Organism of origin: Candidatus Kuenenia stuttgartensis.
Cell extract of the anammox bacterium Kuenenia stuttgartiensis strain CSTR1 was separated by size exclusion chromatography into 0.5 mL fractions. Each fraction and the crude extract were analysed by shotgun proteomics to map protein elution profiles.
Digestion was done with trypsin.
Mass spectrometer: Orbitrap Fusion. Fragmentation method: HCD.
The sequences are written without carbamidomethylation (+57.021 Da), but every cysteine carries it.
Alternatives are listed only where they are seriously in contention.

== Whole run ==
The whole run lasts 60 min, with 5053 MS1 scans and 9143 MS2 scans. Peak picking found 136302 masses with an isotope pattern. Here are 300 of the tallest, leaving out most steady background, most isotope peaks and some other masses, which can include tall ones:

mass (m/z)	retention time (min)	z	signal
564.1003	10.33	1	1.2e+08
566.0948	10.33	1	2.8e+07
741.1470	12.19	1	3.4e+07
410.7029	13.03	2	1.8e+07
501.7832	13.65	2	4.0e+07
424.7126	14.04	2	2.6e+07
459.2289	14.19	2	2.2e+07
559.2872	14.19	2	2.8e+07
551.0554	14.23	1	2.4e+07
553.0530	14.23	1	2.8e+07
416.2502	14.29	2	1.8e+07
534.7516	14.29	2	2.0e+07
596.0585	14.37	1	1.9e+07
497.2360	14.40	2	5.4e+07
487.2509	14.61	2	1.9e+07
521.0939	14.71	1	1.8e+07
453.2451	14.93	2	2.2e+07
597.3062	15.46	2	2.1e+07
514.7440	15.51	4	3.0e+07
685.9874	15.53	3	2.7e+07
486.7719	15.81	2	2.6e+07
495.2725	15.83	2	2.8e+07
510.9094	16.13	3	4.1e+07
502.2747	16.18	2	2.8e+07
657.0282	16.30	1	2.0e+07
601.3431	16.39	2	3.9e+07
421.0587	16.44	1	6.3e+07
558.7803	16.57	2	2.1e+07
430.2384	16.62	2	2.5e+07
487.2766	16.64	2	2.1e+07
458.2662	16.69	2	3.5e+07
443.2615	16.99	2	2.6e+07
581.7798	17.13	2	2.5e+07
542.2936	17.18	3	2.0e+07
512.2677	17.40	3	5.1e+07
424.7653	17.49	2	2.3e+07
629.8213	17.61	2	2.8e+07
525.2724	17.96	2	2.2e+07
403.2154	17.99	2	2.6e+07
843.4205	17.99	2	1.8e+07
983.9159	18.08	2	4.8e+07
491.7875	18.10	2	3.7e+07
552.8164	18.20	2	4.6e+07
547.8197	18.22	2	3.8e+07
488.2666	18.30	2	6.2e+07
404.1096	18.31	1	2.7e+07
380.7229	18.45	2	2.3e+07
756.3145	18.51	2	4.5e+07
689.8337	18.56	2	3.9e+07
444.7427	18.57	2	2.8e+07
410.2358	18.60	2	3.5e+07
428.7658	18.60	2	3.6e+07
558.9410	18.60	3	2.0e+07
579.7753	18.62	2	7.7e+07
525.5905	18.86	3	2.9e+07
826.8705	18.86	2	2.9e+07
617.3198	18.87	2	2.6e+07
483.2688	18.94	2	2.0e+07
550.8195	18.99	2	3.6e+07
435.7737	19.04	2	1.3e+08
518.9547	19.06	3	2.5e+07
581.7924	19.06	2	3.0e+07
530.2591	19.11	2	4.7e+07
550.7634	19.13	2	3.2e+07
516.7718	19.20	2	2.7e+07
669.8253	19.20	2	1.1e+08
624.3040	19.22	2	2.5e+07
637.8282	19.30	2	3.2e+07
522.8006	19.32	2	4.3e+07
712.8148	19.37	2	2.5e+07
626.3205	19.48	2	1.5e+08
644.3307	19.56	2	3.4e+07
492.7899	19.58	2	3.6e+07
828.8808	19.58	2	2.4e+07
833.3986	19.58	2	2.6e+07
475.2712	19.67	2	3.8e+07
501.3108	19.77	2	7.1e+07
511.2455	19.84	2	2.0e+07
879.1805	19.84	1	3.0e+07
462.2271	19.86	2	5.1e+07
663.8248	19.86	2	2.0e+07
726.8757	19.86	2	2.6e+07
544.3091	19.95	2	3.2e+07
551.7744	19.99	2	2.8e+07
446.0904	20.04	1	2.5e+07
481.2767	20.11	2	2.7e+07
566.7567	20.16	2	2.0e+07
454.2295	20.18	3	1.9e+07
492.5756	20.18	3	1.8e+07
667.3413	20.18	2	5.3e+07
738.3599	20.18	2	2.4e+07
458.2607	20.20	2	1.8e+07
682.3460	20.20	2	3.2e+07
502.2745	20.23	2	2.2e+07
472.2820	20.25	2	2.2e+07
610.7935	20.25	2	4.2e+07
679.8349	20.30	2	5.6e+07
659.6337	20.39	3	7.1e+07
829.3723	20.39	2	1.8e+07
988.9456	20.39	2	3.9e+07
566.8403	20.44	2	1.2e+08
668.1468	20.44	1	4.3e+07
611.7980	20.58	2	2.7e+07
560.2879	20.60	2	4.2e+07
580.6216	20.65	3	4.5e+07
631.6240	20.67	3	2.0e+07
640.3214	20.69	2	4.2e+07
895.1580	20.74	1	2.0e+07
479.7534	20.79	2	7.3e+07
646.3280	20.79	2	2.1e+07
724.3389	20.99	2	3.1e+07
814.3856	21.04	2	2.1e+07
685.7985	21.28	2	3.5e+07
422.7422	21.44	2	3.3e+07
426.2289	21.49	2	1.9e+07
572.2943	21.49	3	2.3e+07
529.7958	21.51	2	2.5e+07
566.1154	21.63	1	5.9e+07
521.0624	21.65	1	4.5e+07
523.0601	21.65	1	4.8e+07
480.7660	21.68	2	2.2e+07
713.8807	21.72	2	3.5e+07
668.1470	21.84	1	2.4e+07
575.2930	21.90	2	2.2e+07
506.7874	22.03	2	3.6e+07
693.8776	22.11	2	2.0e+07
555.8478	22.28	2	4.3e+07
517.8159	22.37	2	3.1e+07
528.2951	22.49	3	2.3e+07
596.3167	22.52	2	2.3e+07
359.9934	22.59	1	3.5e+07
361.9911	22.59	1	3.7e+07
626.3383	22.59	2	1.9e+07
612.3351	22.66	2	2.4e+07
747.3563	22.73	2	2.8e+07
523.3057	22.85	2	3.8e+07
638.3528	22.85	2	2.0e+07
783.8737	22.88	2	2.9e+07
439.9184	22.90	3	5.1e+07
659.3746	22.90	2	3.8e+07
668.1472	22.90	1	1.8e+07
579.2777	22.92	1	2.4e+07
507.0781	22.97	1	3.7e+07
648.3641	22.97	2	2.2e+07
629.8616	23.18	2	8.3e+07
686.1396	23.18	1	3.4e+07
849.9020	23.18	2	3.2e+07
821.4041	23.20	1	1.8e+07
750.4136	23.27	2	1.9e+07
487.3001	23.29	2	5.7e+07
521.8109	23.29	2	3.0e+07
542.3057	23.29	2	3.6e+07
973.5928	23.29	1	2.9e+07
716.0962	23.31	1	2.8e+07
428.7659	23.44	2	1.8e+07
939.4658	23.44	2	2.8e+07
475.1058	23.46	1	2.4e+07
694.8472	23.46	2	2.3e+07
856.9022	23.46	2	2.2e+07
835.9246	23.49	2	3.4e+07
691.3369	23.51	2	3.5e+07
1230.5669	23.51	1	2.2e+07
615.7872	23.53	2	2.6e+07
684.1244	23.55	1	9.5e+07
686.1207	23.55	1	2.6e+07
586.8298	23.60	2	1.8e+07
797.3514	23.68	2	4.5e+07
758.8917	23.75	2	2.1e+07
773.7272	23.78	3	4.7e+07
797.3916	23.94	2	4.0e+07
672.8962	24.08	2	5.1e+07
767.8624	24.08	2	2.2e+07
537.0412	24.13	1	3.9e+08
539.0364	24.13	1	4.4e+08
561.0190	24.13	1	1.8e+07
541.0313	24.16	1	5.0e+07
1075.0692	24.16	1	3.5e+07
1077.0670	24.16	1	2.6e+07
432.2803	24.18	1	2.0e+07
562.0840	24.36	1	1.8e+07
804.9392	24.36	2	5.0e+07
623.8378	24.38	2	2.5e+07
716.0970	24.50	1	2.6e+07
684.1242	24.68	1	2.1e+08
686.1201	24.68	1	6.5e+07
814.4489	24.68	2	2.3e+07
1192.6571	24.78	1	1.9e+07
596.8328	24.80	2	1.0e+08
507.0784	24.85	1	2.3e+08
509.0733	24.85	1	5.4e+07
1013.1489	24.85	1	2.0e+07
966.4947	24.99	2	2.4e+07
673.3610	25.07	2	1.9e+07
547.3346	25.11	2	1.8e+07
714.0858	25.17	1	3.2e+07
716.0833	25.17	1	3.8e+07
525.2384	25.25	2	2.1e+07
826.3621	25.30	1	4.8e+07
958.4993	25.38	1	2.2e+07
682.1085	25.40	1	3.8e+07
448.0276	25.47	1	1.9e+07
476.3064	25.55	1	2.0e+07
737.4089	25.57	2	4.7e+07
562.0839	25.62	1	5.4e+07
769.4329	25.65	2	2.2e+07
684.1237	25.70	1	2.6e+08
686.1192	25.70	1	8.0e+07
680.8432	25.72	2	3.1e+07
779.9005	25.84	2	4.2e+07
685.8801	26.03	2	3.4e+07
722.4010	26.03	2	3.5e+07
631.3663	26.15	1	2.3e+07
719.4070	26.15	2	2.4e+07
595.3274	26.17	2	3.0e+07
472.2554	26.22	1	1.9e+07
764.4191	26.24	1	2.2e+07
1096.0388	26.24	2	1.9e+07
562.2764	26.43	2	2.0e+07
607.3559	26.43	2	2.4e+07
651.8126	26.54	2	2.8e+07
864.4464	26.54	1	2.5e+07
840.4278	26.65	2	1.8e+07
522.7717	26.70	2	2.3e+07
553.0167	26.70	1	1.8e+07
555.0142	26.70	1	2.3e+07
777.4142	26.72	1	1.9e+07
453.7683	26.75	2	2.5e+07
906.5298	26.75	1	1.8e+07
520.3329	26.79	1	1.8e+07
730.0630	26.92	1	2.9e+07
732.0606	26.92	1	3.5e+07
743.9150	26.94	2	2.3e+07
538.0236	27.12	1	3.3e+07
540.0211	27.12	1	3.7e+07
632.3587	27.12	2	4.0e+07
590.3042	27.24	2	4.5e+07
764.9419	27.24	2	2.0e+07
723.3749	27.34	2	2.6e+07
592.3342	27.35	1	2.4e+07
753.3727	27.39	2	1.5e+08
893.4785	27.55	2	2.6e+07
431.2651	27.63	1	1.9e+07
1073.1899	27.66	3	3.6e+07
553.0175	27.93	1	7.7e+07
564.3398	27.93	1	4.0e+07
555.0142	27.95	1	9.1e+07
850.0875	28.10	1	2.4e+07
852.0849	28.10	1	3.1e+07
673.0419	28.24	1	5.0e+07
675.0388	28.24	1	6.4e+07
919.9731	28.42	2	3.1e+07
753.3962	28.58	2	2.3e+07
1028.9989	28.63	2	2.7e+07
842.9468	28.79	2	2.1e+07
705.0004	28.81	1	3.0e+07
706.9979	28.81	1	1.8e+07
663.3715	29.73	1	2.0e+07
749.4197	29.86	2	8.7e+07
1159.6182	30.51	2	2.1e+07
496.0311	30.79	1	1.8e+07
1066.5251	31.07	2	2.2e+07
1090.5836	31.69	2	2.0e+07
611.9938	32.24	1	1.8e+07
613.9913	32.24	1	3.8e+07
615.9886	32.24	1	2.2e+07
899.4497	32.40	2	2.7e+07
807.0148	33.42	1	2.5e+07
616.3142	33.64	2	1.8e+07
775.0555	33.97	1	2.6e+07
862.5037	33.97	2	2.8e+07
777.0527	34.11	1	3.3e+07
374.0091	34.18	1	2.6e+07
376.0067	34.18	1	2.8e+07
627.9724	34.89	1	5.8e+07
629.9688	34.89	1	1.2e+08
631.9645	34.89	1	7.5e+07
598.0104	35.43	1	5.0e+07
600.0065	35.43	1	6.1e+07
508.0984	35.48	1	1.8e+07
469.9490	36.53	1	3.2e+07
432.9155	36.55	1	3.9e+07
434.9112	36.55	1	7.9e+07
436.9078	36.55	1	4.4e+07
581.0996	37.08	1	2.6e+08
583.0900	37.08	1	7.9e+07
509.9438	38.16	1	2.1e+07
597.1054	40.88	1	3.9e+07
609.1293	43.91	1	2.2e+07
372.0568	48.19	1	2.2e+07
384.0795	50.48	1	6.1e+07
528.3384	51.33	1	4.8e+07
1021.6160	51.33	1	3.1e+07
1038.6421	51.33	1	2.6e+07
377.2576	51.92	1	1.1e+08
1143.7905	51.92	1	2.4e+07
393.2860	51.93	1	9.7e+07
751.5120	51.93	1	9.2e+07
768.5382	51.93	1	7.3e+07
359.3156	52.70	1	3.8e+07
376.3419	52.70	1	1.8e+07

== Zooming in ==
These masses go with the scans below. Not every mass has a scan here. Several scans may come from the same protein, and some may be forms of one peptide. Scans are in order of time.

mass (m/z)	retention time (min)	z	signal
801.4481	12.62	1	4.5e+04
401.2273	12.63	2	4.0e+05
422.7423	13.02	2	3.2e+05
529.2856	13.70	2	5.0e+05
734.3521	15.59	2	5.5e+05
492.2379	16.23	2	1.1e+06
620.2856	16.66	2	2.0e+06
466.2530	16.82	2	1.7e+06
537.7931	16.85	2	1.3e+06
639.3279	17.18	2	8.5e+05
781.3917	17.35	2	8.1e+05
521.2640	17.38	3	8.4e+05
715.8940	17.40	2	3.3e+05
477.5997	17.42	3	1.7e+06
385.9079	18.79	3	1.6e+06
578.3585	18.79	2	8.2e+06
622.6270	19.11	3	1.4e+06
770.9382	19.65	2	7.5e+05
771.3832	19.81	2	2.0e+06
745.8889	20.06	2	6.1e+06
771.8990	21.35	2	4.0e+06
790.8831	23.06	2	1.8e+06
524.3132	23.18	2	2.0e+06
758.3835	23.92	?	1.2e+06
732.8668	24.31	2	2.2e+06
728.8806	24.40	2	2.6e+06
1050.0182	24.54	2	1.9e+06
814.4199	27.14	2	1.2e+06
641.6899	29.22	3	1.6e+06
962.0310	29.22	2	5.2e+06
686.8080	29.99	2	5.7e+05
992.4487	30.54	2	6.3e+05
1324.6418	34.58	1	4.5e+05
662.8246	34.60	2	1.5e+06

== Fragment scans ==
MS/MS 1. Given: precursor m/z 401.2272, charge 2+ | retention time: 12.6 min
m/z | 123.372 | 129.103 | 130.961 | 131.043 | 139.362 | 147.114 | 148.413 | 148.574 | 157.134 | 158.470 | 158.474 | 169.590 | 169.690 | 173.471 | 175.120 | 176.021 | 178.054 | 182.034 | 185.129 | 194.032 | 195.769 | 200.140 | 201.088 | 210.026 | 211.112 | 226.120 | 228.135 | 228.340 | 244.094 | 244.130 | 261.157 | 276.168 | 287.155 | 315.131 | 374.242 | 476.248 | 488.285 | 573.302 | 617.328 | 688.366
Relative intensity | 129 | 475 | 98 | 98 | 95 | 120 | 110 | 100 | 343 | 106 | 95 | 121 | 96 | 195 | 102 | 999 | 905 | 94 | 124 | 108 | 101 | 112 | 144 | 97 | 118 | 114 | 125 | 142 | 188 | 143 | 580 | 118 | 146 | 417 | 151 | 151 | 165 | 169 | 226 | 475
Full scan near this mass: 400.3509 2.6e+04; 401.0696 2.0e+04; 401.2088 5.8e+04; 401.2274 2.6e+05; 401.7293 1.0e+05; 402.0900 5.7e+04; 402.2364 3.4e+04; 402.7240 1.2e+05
Likeliest peptide: IAENINK
ID confidence: near certain, 99%
Fragment matches: y1-H2O 129.103 | y1 147.114 | a2 157.134 | b2 185.129 | y2-NH3 244.130 | y2 261.157 | internal AEN 315.131 | y3 374.242 | y4 488.285 | y5 617.328 | y6 688.366

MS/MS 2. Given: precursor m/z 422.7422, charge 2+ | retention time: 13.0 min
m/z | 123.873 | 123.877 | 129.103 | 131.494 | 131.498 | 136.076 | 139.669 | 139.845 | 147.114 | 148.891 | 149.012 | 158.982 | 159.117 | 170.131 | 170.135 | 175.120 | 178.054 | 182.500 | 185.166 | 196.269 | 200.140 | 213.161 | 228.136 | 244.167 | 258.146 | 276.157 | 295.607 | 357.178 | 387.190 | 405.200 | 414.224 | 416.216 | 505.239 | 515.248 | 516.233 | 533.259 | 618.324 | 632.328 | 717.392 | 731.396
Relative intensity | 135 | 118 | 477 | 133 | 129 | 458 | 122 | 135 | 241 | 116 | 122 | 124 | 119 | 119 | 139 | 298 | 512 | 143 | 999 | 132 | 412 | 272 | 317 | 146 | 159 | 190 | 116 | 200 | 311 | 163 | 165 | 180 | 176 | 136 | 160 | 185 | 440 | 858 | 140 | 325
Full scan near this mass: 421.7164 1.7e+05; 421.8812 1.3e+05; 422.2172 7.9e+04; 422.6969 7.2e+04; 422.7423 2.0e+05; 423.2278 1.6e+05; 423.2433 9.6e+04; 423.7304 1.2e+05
Likeliest peptide: IVVQEEK
ID confidence: near certain, 99%
Fragment matches: y1-H2O 129.103 | y1 147.114 | a2 185.166 | internal VQ-CO 200.140 | b2 213.161 | internal VQ 228.136 | y2-H2O 258.146 | y2 276.157 | internal VQE 357.178 | y3-H2O 387.190 | y3 405.200 | y4-H2O 515.248 | y4-NH3 516.233 | y4 533.259 | y5 632.328 | y6 731.396

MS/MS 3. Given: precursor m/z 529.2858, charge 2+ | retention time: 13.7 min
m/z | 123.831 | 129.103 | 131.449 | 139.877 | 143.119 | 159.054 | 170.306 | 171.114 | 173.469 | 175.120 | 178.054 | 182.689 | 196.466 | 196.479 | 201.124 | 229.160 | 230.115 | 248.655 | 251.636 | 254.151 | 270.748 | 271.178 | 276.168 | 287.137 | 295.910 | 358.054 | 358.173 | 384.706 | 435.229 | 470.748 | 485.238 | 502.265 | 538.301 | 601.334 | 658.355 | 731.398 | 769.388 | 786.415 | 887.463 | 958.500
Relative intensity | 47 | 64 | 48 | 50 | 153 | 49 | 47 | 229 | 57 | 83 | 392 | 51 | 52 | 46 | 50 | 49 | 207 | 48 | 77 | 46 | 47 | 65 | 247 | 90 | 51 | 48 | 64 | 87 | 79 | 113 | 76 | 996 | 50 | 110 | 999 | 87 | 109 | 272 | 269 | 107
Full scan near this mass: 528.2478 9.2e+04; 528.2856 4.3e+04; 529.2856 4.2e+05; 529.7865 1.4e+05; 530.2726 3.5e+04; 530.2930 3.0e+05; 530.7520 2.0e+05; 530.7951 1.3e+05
Likeliest peptide: VATQGVPETR
ID confidence: near certain, 99%
Fragment matches: a2 143.119 | b2 171.114 | y1 175.120 | internal TQ 230.115 | b3-H2O 254.151 | y2 276.168 | internal TQG 287.137 | internal ATQG 358.173 | y7-H2O++ 384.706 | y8-H2O++ 435.229 | y9-H2O++ 470.748 | y4-NH3 485.238 | y4 502.265 | b6-H2O 538.301 | y5 601.334 | y6 658.355 | y7-NH3 769.388 | y7 786.415 | y8 887.463 | y9 958.500

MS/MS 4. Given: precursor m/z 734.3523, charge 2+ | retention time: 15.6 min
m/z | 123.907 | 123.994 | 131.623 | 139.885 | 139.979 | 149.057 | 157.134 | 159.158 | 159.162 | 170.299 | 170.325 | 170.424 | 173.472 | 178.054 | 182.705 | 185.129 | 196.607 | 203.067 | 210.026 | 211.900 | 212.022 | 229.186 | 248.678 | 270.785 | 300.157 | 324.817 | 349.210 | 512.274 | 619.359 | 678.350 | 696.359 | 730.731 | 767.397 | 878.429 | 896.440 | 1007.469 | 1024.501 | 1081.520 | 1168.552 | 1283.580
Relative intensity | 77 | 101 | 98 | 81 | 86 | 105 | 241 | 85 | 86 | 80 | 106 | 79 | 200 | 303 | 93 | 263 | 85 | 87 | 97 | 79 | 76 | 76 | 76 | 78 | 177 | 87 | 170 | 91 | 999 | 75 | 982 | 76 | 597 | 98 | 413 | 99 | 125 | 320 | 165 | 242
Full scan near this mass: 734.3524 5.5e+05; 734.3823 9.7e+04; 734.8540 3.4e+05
Likeliest peptide: LADSGQEAPSYTTK
ID confidence: near certain, 99%
Fragment matches: a2 157.134 | b2 185.129 | internal DS 203.067 | b3 300.157 | y3 349.210 | y4 512.274 | y6-H2O 678.350 | y6 696.359 | y7 767.397 | y8-H2O 878.429 | y8 896.440 | y9-NH3 1007.469 | y9 1024.501 | y10 1081.520 | y11 1168.552 | y12 1283.580

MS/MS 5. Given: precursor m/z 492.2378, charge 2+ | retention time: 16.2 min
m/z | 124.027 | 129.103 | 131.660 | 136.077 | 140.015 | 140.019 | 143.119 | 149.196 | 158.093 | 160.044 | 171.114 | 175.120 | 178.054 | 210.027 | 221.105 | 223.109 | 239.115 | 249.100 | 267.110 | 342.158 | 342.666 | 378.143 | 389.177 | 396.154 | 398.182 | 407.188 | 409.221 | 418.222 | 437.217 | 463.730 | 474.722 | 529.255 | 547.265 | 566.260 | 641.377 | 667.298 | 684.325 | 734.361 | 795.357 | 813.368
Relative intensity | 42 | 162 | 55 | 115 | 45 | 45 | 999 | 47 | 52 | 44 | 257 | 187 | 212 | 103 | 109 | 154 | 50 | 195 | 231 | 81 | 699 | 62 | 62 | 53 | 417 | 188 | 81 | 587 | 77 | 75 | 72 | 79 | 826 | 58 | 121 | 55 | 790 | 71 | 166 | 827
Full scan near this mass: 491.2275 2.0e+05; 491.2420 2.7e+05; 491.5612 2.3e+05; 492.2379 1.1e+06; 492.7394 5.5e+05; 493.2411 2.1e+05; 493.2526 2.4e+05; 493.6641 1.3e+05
Likeliest peptide: GIEHEGWR
ID confidence: near certain, 99%
Fragment matches: a2 143.119 | y1-NH3 158.093 | b2 171.114 | y1 175.120 | internal EH-CO 239.115 | internal EH-H2O 249.100 | internal EH 267.110 | y5++ 342.666 | internal EHE-H2O 378.143 | internal EHE 396.154 | y6-H2O++ 398.182 | y6++ 407.188 | a4 409.221 | y3 418.222 | b4 437.217 | y7++ 463.730 | y4-H2O 529.255 | y4 547.265 | b5 566.260 | y5-NH3 667.298 | y5 684.325 | y6-H2O 795.357 | y6 813.368

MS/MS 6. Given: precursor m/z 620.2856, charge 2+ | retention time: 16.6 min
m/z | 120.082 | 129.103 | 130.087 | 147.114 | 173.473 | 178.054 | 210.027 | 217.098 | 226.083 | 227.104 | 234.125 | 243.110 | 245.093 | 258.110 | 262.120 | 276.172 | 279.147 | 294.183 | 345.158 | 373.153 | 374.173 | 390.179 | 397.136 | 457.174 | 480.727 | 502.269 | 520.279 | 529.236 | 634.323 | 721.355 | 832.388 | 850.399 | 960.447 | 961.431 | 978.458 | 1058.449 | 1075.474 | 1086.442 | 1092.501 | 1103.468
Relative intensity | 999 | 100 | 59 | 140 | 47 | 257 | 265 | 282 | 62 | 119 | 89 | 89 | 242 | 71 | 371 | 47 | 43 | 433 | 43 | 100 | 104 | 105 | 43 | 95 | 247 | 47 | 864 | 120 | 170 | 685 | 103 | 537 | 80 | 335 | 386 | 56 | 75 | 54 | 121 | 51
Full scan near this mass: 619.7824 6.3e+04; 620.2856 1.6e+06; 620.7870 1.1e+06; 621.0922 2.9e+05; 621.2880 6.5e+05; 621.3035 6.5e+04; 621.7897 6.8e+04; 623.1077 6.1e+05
Likeliest peptide: FNQESNPEFK
ID confidence: near certain, 99%
Fragment matches: imm. F 120.082 | y1-H2O 129.103 | y1-NH3 130.087 | y1 147.114 | internal PE 227.104 | a2 234.125 | internal NQ 243.110 | b2-NH3 245.093 | internal QE 258.110 | b2 262.120 | y2-H2O 276.172 | y2 294.183 | b3-NH3 373.153 | internal PEF 374.173 | b3 390.179 | y8-H2O++ 480.727 | y4-H2O 502.269 | y4 520.279 | y5 634.323 | y6 721.355 | y7-H2O 832.388 | y7 850.399 | y8-H2O 960.447 | y8-NH3 961.431 | y8 978.458 | y9-NH3 1075.474 | y9 1092.501

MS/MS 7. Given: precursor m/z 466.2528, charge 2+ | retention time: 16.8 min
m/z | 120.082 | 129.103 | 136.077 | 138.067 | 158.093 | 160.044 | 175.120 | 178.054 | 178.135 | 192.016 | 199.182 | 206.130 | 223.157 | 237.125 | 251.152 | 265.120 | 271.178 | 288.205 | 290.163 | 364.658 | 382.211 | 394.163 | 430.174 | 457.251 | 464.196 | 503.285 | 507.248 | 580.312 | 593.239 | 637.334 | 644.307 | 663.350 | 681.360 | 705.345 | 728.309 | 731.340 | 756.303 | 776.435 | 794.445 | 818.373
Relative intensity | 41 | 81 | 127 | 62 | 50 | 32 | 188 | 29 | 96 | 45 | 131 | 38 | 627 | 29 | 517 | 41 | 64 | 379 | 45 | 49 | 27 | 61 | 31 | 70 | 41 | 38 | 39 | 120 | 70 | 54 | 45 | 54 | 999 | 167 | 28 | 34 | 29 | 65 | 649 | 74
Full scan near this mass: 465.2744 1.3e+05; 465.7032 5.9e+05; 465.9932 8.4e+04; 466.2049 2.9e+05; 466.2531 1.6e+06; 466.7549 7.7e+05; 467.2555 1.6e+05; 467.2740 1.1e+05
Likeliest peptide: HLTYEIR
ID confidence: near certain, 99%
Fragment matches: imm. Y 136.077 | y1-NH3 158.093 | y1 175.120 | a2 223.157 | internal TY-CO 237.125 | b2 251.152 | internal TY 265.120 | y2-NH3 271.178 | y2 288.205 | internal TYE 394.163 | precursor-H2O++ 457.251 | internal LTYE 507.248 | y4 580.312 | b5 644.307 | y5-H2O 663.350 | y5 681.360 | y6-H2O 776.435 | y6 794.445

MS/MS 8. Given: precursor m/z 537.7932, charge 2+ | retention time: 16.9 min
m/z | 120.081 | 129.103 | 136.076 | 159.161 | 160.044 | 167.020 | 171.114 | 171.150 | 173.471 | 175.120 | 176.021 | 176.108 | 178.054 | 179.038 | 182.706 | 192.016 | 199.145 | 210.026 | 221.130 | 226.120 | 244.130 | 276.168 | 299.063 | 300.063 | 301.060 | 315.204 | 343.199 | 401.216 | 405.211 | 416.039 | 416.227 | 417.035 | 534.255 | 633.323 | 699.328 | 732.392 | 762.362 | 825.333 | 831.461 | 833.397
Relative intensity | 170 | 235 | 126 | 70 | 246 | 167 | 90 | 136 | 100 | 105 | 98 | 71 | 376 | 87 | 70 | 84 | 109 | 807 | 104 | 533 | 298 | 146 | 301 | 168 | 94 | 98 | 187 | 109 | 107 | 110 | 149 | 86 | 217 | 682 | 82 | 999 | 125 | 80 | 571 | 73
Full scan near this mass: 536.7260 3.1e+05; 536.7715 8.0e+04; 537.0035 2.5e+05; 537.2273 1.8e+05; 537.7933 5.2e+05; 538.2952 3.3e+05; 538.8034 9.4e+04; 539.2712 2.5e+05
Likeliest peptide: GSVVVVEETR
ID confidence: near certain, 99%
Fragment matches: internal VV-CO 171.150 | y1 175.120 | internal VV 199.145 | b3-H2O 226.120 | b3 244.130 | y2 276.168 | a4 315.204 | b4 343.199 | y3 405.211 | y4 534.255 | y5 633.323 | y6 732.392 | y7 831.461

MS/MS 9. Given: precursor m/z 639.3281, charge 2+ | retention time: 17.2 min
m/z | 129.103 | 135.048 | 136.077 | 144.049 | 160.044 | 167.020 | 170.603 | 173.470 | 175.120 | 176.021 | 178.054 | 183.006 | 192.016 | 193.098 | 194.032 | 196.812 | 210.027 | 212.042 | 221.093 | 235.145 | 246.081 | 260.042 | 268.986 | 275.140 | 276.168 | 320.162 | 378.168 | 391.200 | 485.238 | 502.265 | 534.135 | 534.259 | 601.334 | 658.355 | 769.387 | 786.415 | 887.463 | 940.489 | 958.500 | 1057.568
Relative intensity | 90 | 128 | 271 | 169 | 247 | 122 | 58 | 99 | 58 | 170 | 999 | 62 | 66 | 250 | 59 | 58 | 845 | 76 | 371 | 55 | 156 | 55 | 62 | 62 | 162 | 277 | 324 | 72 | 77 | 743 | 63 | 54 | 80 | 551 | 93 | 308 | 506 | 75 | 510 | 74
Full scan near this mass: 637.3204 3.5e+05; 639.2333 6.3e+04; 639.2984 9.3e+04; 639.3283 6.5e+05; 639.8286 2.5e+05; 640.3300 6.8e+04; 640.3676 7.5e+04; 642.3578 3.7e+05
Relative to scan 3, this peptide measures about 220.08 Da heavier. Shared peaks include that scan's y1, y2, y4, y5, y6, y7, y8 and y9. Shifted by that mass: scan 3's b2 to 391.200 (b4 here).
Likeliest peptide: GYVATQGVPETR
ID confidence: near certain, 99%
Fragment matches: imm. Y 136.077 | y1 175.120 | a2 193.098 | b2 221.093 | y2 276.168 | b3 320.162 | b4 391.200 | y4-NH3 485.238 | y4 502.265 | y5 601.334 | y6 658.355 | y7-NH3 769.387 | y7 786.415 | y8 887.463 | y9-H2O 940.489 | y9 958.500 | y10 1057.568

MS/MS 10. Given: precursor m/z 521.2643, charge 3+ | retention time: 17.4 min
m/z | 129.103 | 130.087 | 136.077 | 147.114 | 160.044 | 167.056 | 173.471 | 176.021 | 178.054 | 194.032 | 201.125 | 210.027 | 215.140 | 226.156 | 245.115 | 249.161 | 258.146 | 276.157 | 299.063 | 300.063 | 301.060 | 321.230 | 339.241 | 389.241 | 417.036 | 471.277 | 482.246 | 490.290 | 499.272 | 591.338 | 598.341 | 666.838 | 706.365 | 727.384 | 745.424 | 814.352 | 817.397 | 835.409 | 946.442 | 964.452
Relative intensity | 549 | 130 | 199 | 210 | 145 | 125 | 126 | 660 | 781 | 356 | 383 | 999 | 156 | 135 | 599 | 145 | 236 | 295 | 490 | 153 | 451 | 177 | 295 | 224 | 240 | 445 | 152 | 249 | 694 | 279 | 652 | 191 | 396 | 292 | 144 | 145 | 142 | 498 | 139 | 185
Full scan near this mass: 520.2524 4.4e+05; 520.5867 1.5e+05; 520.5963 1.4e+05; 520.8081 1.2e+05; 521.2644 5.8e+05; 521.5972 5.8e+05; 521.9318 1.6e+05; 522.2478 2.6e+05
Likeliest peptide: KPICVEEDTTIEK
ID confidence: near certain, 99%
Fragment matches: y1-H2O 129.103 | y1-NH3 130.087 | y1 147.114 | internal TI 215.140 | b2 226.156 | y2-H2O 258.146 | y2 276.157 | b3-H2O 321.230 | b3 339.241 | y3 389.241 | a4 471.277 | b4-NH3 482.246 | y4 490.290 | b4 499.272 | y5 591.338 | b5 598.341 | y6 706.365 | b6 727.384 | y7-H2O 817.397 | y7 835.409 | y8-H2O 946.442 | y8 964.452

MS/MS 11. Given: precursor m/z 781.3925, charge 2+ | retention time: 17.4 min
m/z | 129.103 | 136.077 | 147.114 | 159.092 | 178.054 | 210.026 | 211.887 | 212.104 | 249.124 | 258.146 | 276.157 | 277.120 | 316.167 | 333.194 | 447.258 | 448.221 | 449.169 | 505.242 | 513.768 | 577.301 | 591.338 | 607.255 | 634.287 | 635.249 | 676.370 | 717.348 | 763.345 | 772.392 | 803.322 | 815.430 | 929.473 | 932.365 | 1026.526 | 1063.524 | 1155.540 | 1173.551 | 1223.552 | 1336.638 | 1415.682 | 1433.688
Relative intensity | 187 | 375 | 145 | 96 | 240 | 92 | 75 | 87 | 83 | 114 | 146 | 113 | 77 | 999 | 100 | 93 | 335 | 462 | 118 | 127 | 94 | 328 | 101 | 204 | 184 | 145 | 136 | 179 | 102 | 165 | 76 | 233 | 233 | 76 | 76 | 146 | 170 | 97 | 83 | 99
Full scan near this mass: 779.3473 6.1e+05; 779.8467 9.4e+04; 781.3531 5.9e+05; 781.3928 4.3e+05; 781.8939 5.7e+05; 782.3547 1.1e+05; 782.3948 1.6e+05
The same neutral mass as scan 10, in a different charge state and at about the same time. The peaks in common include that scan's y1, y2 and y5.
Likeliest peptide: KPICVEEDTTIEK
ID confidence: near certain, 99%
Fragment matches: y1-H2O 129.103 | y1 147.114 | y2-H2O 258.146 | y2 276.157 | y5 591.338 | y12++ 717.348 | precursor-H2O++ 772.392 | y9 1063.524 | b10-H2O 1155.540 | b10 1173.551 | y10 1223.552 | y11 1336.638 | b12 1415.682 | y12 1433.688

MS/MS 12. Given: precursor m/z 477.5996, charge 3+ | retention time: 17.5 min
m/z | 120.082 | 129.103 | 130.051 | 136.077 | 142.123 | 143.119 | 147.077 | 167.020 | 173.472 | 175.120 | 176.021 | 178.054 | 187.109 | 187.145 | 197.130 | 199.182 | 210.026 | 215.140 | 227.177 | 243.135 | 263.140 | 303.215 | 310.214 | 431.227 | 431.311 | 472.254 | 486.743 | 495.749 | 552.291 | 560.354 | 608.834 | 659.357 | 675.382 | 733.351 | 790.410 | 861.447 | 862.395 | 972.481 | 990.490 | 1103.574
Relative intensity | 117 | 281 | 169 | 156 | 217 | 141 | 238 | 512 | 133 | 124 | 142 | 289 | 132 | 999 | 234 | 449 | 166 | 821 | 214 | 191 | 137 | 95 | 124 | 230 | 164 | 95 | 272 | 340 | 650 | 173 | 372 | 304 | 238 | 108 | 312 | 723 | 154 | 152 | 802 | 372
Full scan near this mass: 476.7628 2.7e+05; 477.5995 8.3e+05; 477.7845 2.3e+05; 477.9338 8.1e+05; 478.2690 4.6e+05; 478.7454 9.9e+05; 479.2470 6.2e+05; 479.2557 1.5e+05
Likeliest peptide: ITLLEADDEKRK
ID confidence: near certain, 99%
Fragment matches: y1-H2O 129.103 | a2 187.145 | b2-H2O 197.130 | internal LL-CO 199.182 | b2 215.140 | internal LL 227.177 | internal LE 243.135 | y2 303.215 | b3-H2O 310.214 | y7++ 431.227 | y3 431.311 | y8-H2O++ 486.743 | y8++ 495.749 | y9++ 552.291 | y4 560.354 | y10++ 608.834 | y11++ 659.357 | y5 675.382 | y6 790.410 | y7 861.447 | y8-H2O 972.481 | y8 990.490 | y9 1103.574

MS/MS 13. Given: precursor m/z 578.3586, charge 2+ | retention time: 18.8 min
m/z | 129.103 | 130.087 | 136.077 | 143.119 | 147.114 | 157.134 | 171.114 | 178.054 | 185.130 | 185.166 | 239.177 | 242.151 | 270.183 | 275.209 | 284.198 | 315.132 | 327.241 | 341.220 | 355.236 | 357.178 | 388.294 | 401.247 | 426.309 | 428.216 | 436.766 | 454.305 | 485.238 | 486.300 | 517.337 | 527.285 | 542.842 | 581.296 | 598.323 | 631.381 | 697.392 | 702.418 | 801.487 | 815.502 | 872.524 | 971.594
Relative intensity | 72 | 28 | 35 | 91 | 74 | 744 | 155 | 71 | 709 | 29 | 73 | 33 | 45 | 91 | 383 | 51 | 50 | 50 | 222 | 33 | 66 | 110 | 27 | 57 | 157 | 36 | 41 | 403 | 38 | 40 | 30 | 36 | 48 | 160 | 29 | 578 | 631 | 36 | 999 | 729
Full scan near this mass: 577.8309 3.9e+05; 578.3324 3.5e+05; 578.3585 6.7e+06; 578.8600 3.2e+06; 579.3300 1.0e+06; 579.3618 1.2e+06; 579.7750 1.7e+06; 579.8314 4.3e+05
Likeliest peptide: AIVAVANELKK
ID confidence: near certain, 99%
Fragment matches: y1-H2O 129.103 | y1-NH3 130.087 | internal VA-CO 143.119 | y1 147.114 | a2 157.134 | internal VA 171.114 | b2 185.130 | internal AVA 242.151 | internal VAV 270.183 | y2 275.209 | b3 284.198 | internal ANE 315.132 | a4 327.241 | internal VAVA 341.220 | b4 355.236 | internal NEL 357.178 | y3 388.294 | y7++ 401.247 | a5 426.309 | internal ANEL 428.216 | y8++ 436.766 | b5 454.305 | y9++ 486.300 | y4 517.337 | y10++ 542.842 | y5 631.381 | y6 702.418 | y7 801.487 | y8 872.524 | y9 971.594

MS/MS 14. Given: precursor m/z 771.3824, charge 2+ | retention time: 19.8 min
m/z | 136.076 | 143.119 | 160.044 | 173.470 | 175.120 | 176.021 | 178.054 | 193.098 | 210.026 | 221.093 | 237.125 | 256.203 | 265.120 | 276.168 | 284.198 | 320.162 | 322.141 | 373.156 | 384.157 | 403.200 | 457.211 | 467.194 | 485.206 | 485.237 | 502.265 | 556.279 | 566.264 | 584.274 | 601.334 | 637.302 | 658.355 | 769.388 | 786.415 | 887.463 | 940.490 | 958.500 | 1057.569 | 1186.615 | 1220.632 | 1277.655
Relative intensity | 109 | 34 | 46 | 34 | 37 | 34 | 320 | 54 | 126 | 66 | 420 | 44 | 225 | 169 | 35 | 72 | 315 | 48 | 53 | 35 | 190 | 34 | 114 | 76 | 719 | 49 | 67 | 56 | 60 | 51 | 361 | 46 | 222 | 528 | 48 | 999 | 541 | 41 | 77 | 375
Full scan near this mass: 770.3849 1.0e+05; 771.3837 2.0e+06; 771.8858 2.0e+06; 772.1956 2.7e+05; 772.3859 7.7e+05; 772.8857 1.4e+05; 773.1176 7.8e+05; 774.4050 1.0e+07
Against scan 9, this peptide measures about 264.11 Da heavier. The peaks in common include that scan's y2, y4, y5, y6, y7, y8, y9 and y10. Shifted by that mass: that scan's b2 to 485.206 (b4 here), b3 to 584.274 (b5 here).
Likeliest peptide: TYGYVATQGVPETR
ID confidence: near certain, 99%
Fragment matches: imm. Y 136.076 | y1 175.120 | internal YG-CO 193.098 | internal YG 221.093 | a2 237.125 | b2 265.120 | y2 276.168 | internal GYV 320.162 | b3 322.141 | internal YGY 384.157 | a4 457.211 | b4-H2O 467.194 | b4 485.206 | y4-NH3 485.237 | y4 502.265 | a5 556.279 | b5-H2O 566.264 | b5 584.274 | y5 601.334 | b6-H2O 637.302 | y6 658.355 | y7-NH3 769.388 | y7 786.415 | y8 887.463 | y9-H2O 940.490 | y9 958.500 | y10 1057.569 | y11 1220.632 | y12 1277.655

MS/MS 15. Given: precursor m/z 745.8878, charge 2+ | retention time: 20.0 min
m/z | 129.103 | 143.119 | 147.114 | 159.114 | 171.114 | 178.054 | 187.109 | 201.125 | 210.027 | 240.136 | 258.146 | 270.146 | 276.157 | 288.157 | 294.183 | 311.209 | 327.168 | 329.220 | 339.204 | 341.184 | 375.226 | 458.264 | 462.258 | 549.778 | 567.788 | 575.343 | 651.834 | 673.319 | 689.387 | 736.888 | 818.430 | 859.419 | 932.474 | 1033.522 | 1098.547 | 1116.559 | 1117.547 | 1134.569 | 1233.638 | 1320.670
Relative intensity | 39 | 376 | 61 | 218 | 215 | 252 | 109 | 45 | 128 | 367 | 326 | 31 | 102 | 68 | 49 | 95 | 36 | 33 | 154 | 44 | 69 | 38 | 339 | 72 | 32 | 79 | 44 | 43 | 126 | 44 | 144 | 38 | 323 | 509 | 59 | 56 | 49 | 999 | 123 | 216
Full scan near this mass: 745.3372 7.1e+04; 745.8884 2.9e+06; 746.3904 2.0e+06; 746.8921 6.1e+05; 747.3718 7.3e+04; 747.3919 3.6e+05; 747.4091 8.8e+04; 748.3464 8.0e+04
Likeliest peptide: GISVTTNENISVEK
ID confidence: near certain, 99%
Fragment matches: y1-H2O 129.103 | a2 143.119 | y1 147.114 | internal SV-CO 159.114 | b2 171.114 | internal SV 187.109 | internal IS 201.125 | b3-H2O 240.136 | b3 258.146 | internal SVT-H2O 270.146 | y2 276.157 | internal SVT 288.157 | b4-H2O 339.204 | y3 375.226 | b5 458.264 | y4 462.258 | y10++ 567.788 | y5 575.343 | y12-H2O++ 651.834 | y6 689.387 | precursor-H2O++ 736.888 | y7 818.430 | y8 932.474 | y9 1033.522 | b11-H2O 1098.547 | b11 1116.559 | y10-NH3 1117.547 | y10 1134.569 | y11 1233.638 | y12 1320.670

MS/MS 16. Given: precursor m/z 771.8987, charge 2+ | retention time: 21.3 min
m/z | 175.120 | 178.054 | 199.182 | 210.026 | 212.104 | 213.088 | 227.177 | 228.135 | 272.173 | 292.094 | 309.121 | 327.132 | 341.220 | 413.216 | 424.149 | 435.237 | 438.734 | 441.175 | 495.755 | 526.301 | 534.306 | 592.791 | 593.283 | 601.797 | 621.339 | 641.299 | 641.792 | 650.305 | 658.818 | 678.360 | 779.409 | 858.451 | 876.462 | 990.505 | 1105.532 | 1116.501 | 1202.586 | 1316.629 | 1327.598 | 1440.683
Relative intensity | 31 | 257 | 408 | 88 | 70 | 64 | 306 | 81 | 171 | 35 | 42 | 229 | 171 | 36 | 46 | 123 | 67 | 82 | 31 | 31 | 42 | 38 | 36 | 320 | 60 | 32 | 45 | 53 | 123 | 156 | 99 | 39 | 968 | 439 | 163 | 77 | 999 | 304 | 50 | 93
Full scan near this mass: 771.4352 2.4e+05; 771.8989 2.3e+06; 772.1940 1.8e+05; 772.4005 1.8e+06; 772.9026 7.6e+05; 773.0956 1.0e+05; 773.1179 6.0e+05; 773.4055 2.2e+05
Likeliest peptide: IINPDNPTGSVYPR
ID confidence: near certain, 99%
Fragment matches: y1 175.120 | a2 199.182 | internal NP 212.104 | internal PD 213.088 | b2 227.177 | internal IN 228.135 | y2 272.173 | internal NPD 327.132 | b3 341.220 | y3 435.237 | y8++ 438.734 | internal NPDN 441.175 | y9++ 495.755 | y4 534.306 | y11-H2O++ 592.791 | y11-NH3++ 593.283 | y11++ 601.797 | y5 621.339 | y12++ 658.818 | y6 678.360 | y7 779.409 | y8-H2O 858.451 | y8 876.462 | y9 990.505 | y10 1105.532 | y11 1202.586 | y12 1316.629

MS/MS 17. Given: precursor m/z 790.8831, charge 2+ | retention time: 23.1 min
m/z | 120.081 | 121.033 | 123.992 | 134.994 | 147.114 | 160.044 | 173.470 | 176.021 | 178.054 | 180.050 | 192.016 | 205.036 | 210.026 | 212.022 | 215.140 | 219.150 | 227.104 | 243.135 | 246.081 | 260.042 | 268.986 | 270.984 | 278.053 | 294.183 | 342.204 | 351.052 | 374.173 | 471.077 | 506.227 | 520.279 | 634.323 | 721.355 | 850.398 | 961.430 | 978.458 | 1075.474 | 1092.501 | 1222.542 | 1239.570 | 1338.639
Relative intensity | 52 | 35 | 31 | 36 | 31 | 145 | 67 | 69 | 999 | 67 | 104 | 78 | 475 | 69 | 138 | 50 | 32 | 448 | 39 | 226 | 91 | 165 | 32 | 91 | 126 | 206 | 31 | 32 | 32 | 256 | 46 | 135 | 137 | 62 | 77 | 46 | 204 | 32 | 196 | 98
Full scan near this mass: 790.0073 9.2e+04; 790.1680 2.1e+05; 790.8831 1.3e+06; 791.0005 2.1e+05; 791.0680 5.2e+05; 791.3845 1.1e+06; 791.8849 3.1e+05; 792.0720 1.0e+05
Compared with scan 6, this peptide measures about 341.19 Da heavier. The peaks in common include scan 6's y1, y2, y4, y5, y6, y7, y8 and y9.
Likeliest peptide: IEVFNQESNPEFK
ID confidence: near certain, 99%
Fragment matches: imm. F 120.081 | y1 147.114 | a2 215.140 | internal PE 227.104 | b2 243.135 | y2 294.183 | b3 342.204 | internal PEF 374.173 | y4 520.279 | y5 634.323 | y6 721.355 | y7 850.398 | y8-NH3 961.430 | y8 978.458 | y9-NH3 1075.474 | y9 1092.501 | y10-NH3 1222.542 | y10 1239.570 | y11 1338.639

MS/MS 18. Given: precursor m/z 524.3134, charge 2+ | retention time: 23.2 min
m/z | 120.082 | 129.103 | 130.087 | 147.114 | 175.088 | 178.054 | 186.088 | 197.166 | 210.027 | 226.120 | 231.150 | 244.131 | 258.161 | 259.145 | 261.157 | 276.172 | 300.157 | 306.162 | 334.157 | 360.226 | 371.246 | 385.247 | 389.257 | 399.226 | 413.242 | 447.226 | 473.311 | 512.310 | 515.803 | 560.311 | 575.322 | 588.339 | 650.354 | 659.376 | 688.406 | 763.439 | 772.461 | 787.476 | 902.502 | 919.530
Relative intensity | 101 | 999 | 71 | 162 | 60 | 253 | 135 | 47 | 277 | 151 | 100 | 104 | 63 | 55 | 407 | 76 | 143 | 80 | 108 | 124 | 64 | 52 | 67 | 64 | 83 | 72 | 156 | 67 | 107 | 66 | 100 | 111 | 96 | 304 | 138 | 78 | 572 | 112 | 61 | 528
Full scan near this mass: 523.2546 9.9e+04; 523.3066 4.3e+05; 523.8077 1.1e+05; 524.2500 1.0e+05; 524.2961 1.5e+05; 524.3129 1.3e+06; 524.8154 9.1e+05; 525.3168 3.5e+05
Likeliest peptide: KFLADLVNK
ID confidence: near certain, 99%
Fragment matches: imm. F 120.082 | y1-H2O 129.103 | y1-NH3 130.087 | y1 147.114 | y2-NH3 244.131 | b2-H2O 258.161 | b2-NH3 259.145 | y2 261.157 | b2 276.172 | internal LAD 300.157 | y3 360.226 | b3-H2O 371.246 | b3 389.257 | internal ADLV 399.226 | internal LADL 413.242 | internal FLAD 447.226 | y4 473.311 | precursor-NH3++ 515.803 | b5 575.322 | y5 588.339 | y6 659.376 | b6 688.406 | y7 772.461 | b7 787.476 | y8-NH3 902.502 | y8 919.530

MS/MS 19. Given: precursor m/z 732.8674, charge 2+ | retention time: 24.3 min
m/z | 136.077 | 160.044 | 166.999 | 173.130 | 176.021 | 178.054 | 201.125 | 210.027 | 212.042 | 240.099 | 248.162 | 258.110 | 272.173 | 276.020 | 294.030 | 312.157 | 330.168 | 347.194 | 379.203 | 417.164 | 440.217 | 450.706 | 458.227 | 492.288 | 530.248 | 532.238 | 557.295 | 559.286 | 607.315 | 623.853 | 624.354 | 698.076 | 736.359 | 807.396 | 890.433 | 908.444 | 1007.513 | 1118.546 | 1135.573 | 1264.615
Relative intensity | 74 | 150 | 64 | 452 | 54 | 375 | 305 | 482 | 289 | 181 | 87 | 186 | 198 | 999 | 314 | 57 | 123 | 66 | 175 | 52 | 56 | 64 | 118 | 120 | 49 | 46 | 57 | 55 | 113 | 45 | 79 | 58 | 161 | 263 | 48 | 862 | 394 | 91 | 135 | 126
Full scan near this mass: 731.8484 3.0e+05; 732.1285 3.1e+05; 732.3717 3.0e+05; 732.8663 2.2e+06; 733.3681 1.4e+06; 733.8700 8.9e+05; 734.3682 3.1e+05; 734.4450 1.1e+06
Likeliest peptide: SLEQVTAEDIMTK
ID confidence: near certain, 99%
Fragment matches: a2 173.130 | b2 201.125 | internal EQ-H2O 240.099 | y2 248.162 | internal EQ 258.110 | b3-H2O 312.157 | b3 330.168 | y3 379.203 | internal TAED 417.164 | b4-H2O 440.217 | b4 458.227 | y4 492.288 | b5 557.295 | y10-H2O++ 559.286 | y5 607.315 | y6 736.359 | y7 807.396 | y8-H2O 890.433 | y8 908.444 | y9 1007.513 | y10-NH3 1118.546 | y10 1135.573 | y11 1264.615

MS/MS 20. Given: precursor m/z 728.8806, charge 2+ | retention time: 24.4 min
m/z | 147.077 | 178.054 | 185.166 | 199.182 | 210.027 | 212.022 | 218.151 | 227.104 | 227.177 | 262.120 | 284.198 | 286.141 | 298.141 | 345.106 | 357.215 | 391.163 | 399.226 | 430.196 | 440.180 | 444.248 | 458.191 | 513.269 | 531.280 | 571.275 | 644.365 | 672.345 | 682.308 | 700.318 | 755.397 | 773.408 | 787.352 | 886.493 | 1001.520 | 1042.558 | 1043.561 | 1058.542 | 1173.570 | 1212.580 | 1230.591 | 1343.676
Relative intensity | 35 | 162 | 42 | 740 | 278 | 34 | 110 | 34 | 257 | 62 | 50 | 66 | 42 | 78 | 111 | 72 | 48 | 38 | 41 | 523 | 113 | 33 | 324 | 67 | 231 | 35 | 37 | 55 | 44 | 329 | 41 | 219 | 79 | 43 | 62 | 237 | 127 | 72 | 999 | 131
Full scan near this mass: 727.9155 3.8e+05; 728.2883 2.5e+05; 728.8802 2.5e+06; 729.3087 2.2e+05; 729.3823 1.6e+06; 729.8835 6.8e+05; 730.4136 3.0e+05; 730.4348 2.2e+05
Likeliest peptide: ILGDGDIELSPEAK
ID confidence: near certain, 99%
Fragment matches: a2 199.182 | y2 218.151 | internal PE 227.104 | b2 227.177 | b3 284.198 | internal LGD 286.141 | internal PEA 298.141 | internal GDGD 345.106 | b4 399.226 | y4 444.248 | y5-H2O 513.269 | y5 531.280 | b6 571.275 | y6 644.365 | y13++ 672.345 | y7-H2O 755.397 | y7 773.408 | y8 886.493 | y9 1001.520 | y10 1058.542 | y11 1173.570 | y12-H2O 1212.580 | y12 1230.591 | y13 1343.676

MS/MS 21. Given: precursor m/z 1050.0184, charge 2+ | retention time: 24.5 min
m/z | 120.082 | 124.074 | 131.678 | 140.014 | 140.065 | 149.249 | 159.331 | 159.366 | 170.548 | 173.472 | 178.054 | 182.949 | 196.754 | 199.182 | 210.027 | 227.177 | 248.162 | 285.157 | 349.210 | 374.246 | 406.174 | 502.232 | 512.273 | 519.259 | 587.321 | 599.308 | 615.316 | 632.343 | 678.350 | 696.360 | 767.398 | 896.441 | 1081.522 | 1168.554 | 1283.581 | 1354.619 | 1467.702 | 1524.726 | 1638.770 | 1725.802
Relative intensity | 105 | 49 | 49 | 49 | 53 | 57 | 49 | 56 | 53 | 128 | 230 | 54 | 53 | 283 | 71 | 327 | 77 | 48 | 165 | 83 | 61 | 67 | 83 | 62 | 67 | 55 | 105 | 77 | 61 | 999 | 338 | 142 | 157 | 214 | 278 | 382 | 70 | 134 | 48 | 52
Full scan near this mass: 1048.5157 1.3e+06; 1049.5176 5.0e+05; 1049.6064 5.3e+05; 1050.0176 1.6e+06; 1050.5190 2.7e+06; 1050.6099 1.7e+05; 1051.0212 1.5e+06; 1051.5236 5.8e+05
Relative to scan 4, the neutral mass is about 631.33 Da heavier. Recurring here: that scan's y3, y4, y6, y7, y8, y10, y11 and y12.
Likeliest peptide: IIFSNGLADSGQEAPSYTTK
ID confidence: near certain, 99%
Fragment matches: imm. F 120.082 | a2 199.182 | b2 227.177 | y2 248.162 | internal NGL 285.157 | y3 349.210 | b3 374.246 | internal FSNG 406.174 | y4 512.273 | y5 599.308 | b6-NH3 615.316 | b6 632.343 | y6-H2O 678.350 | y6 696.360 | y7 767.398 | y8 896.441 | y10 1081.522 | y11 1168.554 | y12 1283.581 | y13 1354.619 | y14 1467.702 | y15 1524.726 | y16 1638.770 | y17 1725.802

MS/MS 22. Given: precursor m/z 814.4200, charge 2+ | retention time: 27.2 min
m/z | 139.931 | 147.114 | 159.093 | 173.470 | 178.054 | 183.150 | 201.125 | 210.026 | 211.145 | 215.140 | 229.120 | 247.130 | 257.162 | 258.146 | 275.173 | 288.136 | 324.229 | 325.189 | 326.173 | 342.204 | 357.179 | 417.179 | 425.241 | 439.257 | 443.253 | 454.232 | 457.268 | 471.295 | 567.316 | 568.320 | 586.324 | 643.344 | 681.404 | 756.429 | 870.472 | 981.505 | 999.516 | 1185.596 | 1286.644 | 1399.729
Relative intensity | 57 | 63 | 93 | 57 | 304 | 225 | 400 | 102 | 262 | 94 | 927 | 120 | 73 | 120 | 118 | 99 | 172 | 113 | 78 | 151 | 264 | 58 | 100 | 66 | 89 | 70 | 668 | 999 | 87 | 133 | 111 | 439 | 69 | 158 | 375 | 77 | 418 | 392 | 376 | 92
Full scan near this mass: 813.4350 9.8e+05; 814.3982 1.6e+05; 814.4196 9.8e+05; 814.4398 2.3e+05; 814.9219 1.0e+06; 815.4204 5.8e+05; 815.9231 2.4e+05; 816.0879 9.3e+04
Likeliest peptide: VEITWENIGDPVQK
ID confidence: near certain, 99%
Fragment matches: y1 147.114 | imm. W 159.093 | a2 201.125 | internal IT 215.140 | b2 229.120 | y2-H2O 257.162 | y2-NH3 258.146 | y2 275.173 | internal TW 288.136 | internal PVQ 325.189 | b3 342.204 | internal ENI 357.179 | internal TWE 417.179 | b4-H2O 425.241 | b4 443.253 | y4 471.295 | y5 586.324 | y6 643.344 | y7 756.429 | y8 870.472 | y9-H2O 981.505 | y9 999.516 | y10 1185.596 | y11 1286.644 | y12 1399.729

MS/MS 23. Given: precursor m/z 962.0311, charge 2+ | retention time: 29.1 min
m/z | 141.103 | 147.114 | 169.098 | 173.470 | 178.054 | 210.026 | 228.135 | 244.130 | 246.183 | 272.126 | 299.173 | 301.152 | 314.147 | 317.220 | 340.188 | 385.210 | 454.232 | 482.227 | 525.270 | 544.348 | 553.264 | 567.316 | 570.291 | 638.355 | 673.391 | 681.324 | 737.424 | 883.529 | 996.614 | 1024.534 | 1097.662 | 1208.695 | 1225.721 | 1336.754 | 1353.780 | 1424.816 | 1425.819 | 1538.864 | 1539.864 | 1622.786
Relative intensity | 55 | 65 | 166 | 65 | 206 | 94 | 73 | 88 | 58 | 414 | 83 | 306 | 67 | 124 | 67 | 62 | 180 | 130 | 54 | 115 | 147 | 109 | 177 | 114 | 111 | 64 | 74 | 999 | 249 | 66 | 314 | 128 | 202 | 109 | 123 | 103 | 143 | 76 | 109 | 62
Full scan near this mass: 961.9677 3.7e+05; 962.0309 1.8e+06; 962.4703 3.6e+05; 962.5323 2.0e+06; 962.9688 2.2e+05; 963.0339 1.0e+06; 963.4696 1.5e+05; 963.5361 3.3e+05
Likeliest peptide: DGVLNAQQTLPIENIAVK
ID confidence: near certain, 99%
Fragment matches: y1 147.114 | internal LN 228.135 | a3 244.130 | y2 246.183 | b3 272.126 | internal LNA 299.173 | internal NAQ 314.147 | y3 317.220 | internal PIE 340.188 | b4 385.210 | internal PIEN 454.232 | b5-NH3 482.227 | y5 544.348 | b6-NH3 553.264 | internal PIENI 567.316 | b6 570.291 | internal PIENIA 638.355 | y6 673.391 | b7-NH3 681.324 | y8 883.529 | y9 996.614 | y10 1097.662 | y11-NH3 1208.695 | y11 1225.721 | y12-NH3 1336.754 | y12 1353.780 | y13 1424.816 | y13 iso1 1425.819 | y14 1538.864 | y14 iso1 1539.864

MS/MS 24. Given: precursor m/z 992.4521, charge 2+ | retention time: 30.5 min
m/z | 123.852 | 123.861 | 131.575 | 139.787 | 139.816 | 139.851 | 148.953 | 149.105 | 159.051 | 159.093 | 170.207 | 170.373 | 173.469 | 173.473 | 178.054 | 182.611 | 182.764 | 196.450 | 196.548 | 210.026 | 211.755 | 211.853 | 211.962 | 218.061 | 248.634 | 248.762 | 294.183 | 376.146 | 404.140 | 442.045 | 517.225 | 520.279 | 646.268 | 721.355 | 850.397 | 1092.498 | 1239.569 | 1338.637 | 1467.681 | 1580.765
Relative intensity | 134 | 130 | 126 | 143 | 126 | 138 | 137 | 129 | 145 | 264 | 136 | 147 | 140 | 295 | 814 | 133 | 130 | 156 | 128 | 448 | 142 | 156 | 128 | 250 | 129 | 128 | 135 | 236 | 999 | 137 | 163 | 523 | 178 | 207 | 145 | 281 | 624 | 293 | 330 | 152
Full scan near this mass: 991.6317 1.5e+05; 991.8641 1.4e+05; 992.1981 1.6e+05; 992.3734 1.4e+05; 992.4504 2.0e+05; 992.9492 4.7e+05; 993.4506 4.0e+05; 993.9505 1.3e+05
Compared with scan 17, this peptide measures about 403.14 Da heavier. Shared peaks include that scan's y2, y4, y6, y7, y9, y10 and y11. Moved by the same mass: scan 17's b2 to 646.268 (b5 here).
Likeliest peptide: CGWIEVFNQESNPEFK
ID confidence: near certain, 99%
Fragment matches: imm. W 159.093 | b2 218.061 | y2 294.183 | a3 376.146 | b3 404.140 | b4 517.225 | y4 520.279 | b5 646.268 | y6 721.355 | y7 850.397 | y9 1092.498 | y10 1239.569 | y11 1338.637 | y12 1467.681 | y13 1580.765

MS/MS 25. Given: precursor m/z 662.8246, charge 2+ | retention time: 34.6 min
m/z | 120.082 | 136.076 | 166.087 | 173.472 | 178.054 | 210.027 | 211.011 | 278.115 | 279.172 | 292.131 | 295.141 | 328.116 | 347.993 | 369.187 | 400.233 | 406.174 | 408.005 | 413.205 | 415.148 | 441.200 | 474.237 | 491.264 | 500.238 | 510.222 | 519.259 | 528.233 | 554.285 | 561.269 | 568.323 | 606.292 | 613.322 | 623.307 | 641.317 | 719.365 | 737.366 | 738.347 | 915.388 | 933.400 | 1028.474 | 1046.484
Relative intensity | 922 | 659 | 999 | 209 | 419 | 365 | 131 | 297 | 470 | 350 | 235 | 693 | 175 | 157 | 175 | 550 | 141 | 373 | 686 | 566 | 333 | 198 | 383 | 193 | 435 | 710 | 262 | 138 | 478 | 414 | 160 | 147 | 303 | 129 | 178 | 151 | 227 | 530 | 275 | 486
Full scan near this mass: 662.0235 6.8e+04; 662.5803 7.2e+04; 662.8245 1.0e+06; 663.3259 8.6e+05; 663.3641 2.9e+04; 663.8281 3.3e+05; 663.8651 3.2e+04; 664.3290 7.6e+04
Likeliest peptide: GGYQISPDDIIF
ID confidence: near certain, 99%
Fragment matches: imm. F 120.082 | imm. Y 136.076 | y1 166.087 | b3 278.115 | y2 279.172 | internal YQ 292.131 | internal PDD 328.116 | b4 406.174 | internal ISPD 413.205 | internal SPDD 415.148 | internal PDDI 441.200 | a5 491.264 | b5 519.259 | internal PDDII 554.285 | b6 606.292 | y6 719.365 | b9-H2O 915.388 | b9 933.400 | b10-H2O 1028.474 | b10 1046.484

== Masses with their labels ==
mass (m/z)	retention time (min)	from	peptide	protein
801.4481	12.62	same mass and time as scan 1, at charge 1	IAENINK	alanine transaminase (A0A2C9CEX5)
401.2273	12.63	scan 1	IAENINK	alanine transaminase (A0A2C9CEX5)
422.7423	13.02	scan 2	IVVQEEK	Uncharacterized protein (A0A2C9CJ49)
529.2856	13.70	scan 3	VATQGVPETR	alanine transaminase (A0A2C9CEX5)
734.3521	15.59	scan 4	LADSGQEAPSYTTK	Exported protein (Q1Q637)
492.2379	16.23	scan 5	GIEHEGWR	alanine transaminase (A0A2C9CEX5)
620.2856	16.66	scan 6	FNQESNPEFK	alanine transaminase (A0A2C9CEX5)
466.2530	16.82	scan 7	HLTYEIR	alanine transaminase (A0A2C9CEX5)
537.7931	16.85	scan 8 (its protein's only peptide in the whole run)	GSVVVVEETR	DUF5615 domain-containing protein (A0A6G7GXM7) (rests on one peptide)
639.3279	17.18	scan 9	GYVATQGVPETR	alanine transaminase (A0A2C9CEX5)
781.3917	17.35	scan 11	KPICVEEDTTIEK	Putative inosine-5'-monophosphate dehydrogenase related protein II (Q1Q1N9)
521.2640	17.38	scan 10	KPICVEEDTTIEK	Putative inosine-5'-monophosphate dehydrogenase related protein II (Q1Q1N9)
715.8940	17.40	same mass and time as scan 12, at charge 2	ITLLEADDEKRK	alanine transaminase (A0A2C9CEX5)
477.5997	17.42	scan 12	ITLLEADDEKRK	alanine transaminase (A0A2C9CEX5)
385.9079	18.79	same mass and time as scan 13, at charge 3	AIVAVANELKK	alanine transaminase (A0A2C9CEX5)
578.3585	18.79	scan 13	AIVAVANELKK	alanine transaminase (A0A2C9CEX5)
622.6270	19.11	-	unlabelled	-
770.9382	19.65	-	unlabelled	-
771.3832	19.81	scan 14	TYGYVATQGVPETR	alanine transaminase (A0A2C9CEX5)
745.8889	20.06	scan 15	GISVTTNENISVEK	Exported protein (Q1Q637)
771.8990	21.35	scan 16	IINPDNPTGSVYPR	alanine transaminase (A0A2C9CEX5)
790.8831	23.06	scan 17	IEVFNQESNPEFK	alanine transaminase (A0A2C9CEX5)
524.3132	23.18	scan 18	KFLADLVNK	alanine transaminase (A0A2C9CEX5)
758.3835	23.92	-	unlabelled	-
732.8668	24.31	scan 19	SLEQVTAEDIMTK	Putative inosine-5'-monophosphate dehydrogenase related protein II (Q1Q1N9)
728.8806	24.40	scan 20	ILGDGDIELSPEAK	Uncharacterized protein (A0A2C9CJ49)
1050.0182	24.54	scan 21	IIFSNGLADSGQEAPSYTTK	Exported protein (Q1Q637)
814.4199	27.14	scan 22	VEITWENIGDPVQK	alanine transaminase (A0A2C9CEX5)
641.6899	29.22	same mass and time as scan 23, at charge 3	DGVLNAQQTLPIENIAVK	alanine transaminase (A0A2C9CEX5)
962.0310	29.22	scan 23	DGVLNAQQTLPIENIAVK	alanine transaminase (A0A2C9CEX5)
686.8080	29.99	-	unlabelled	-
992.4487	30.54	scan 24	CGWIEVFNQESNPEFK	alanine transaminase (A0A2C9CEX5)
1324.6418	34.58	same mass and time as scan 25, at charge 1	GGYQISPDDIIF	alanine transaminase (A0A2C9CEX5)
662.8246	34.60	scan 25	GGYQISPDDIIF	alanine transaminase (A0A2C9CEX5)

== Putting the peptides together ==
- Scans 1, 3, 5, 6, 7, 9, 12, 13, 14, 16, 17, 18, 22, 23, 24 and 25: 16 peptides of alanine transaminase (aspC_1, A0A2C9CEX5, Kuenenia stuttgartiensis). These scans cover residues 4-29, 32-45, 66-88, 90-101, 177-190, 252-267, 345-362, 405-416 and 422-428 of its 434 residues.
- Scans 2 and 20: 2 peptides of Uncharacterized protein (KSMBR1_2302, A0A2C9CJ49, Kuenenia stuttgartiensis). These scans cover residues 9-22 and 35-41 of its 73 residues.
- Scans 4, 15 and 21: 3 peptides of Exported protein (KsCSTR_37890, Q1Q637, Kuenenia stuttgartiensis). These scans cover residues 122-141 and 145-158 of its 260 residues.
- Scans 10, 11 and 19: 2 peptides of Putative inosine-5'-monophosphate dehydrogenase related protein II (PAB2191, Q1Q1N9, Kuenenia stuttgartiensis). These scans cover residues 67-92 of its 165 residues.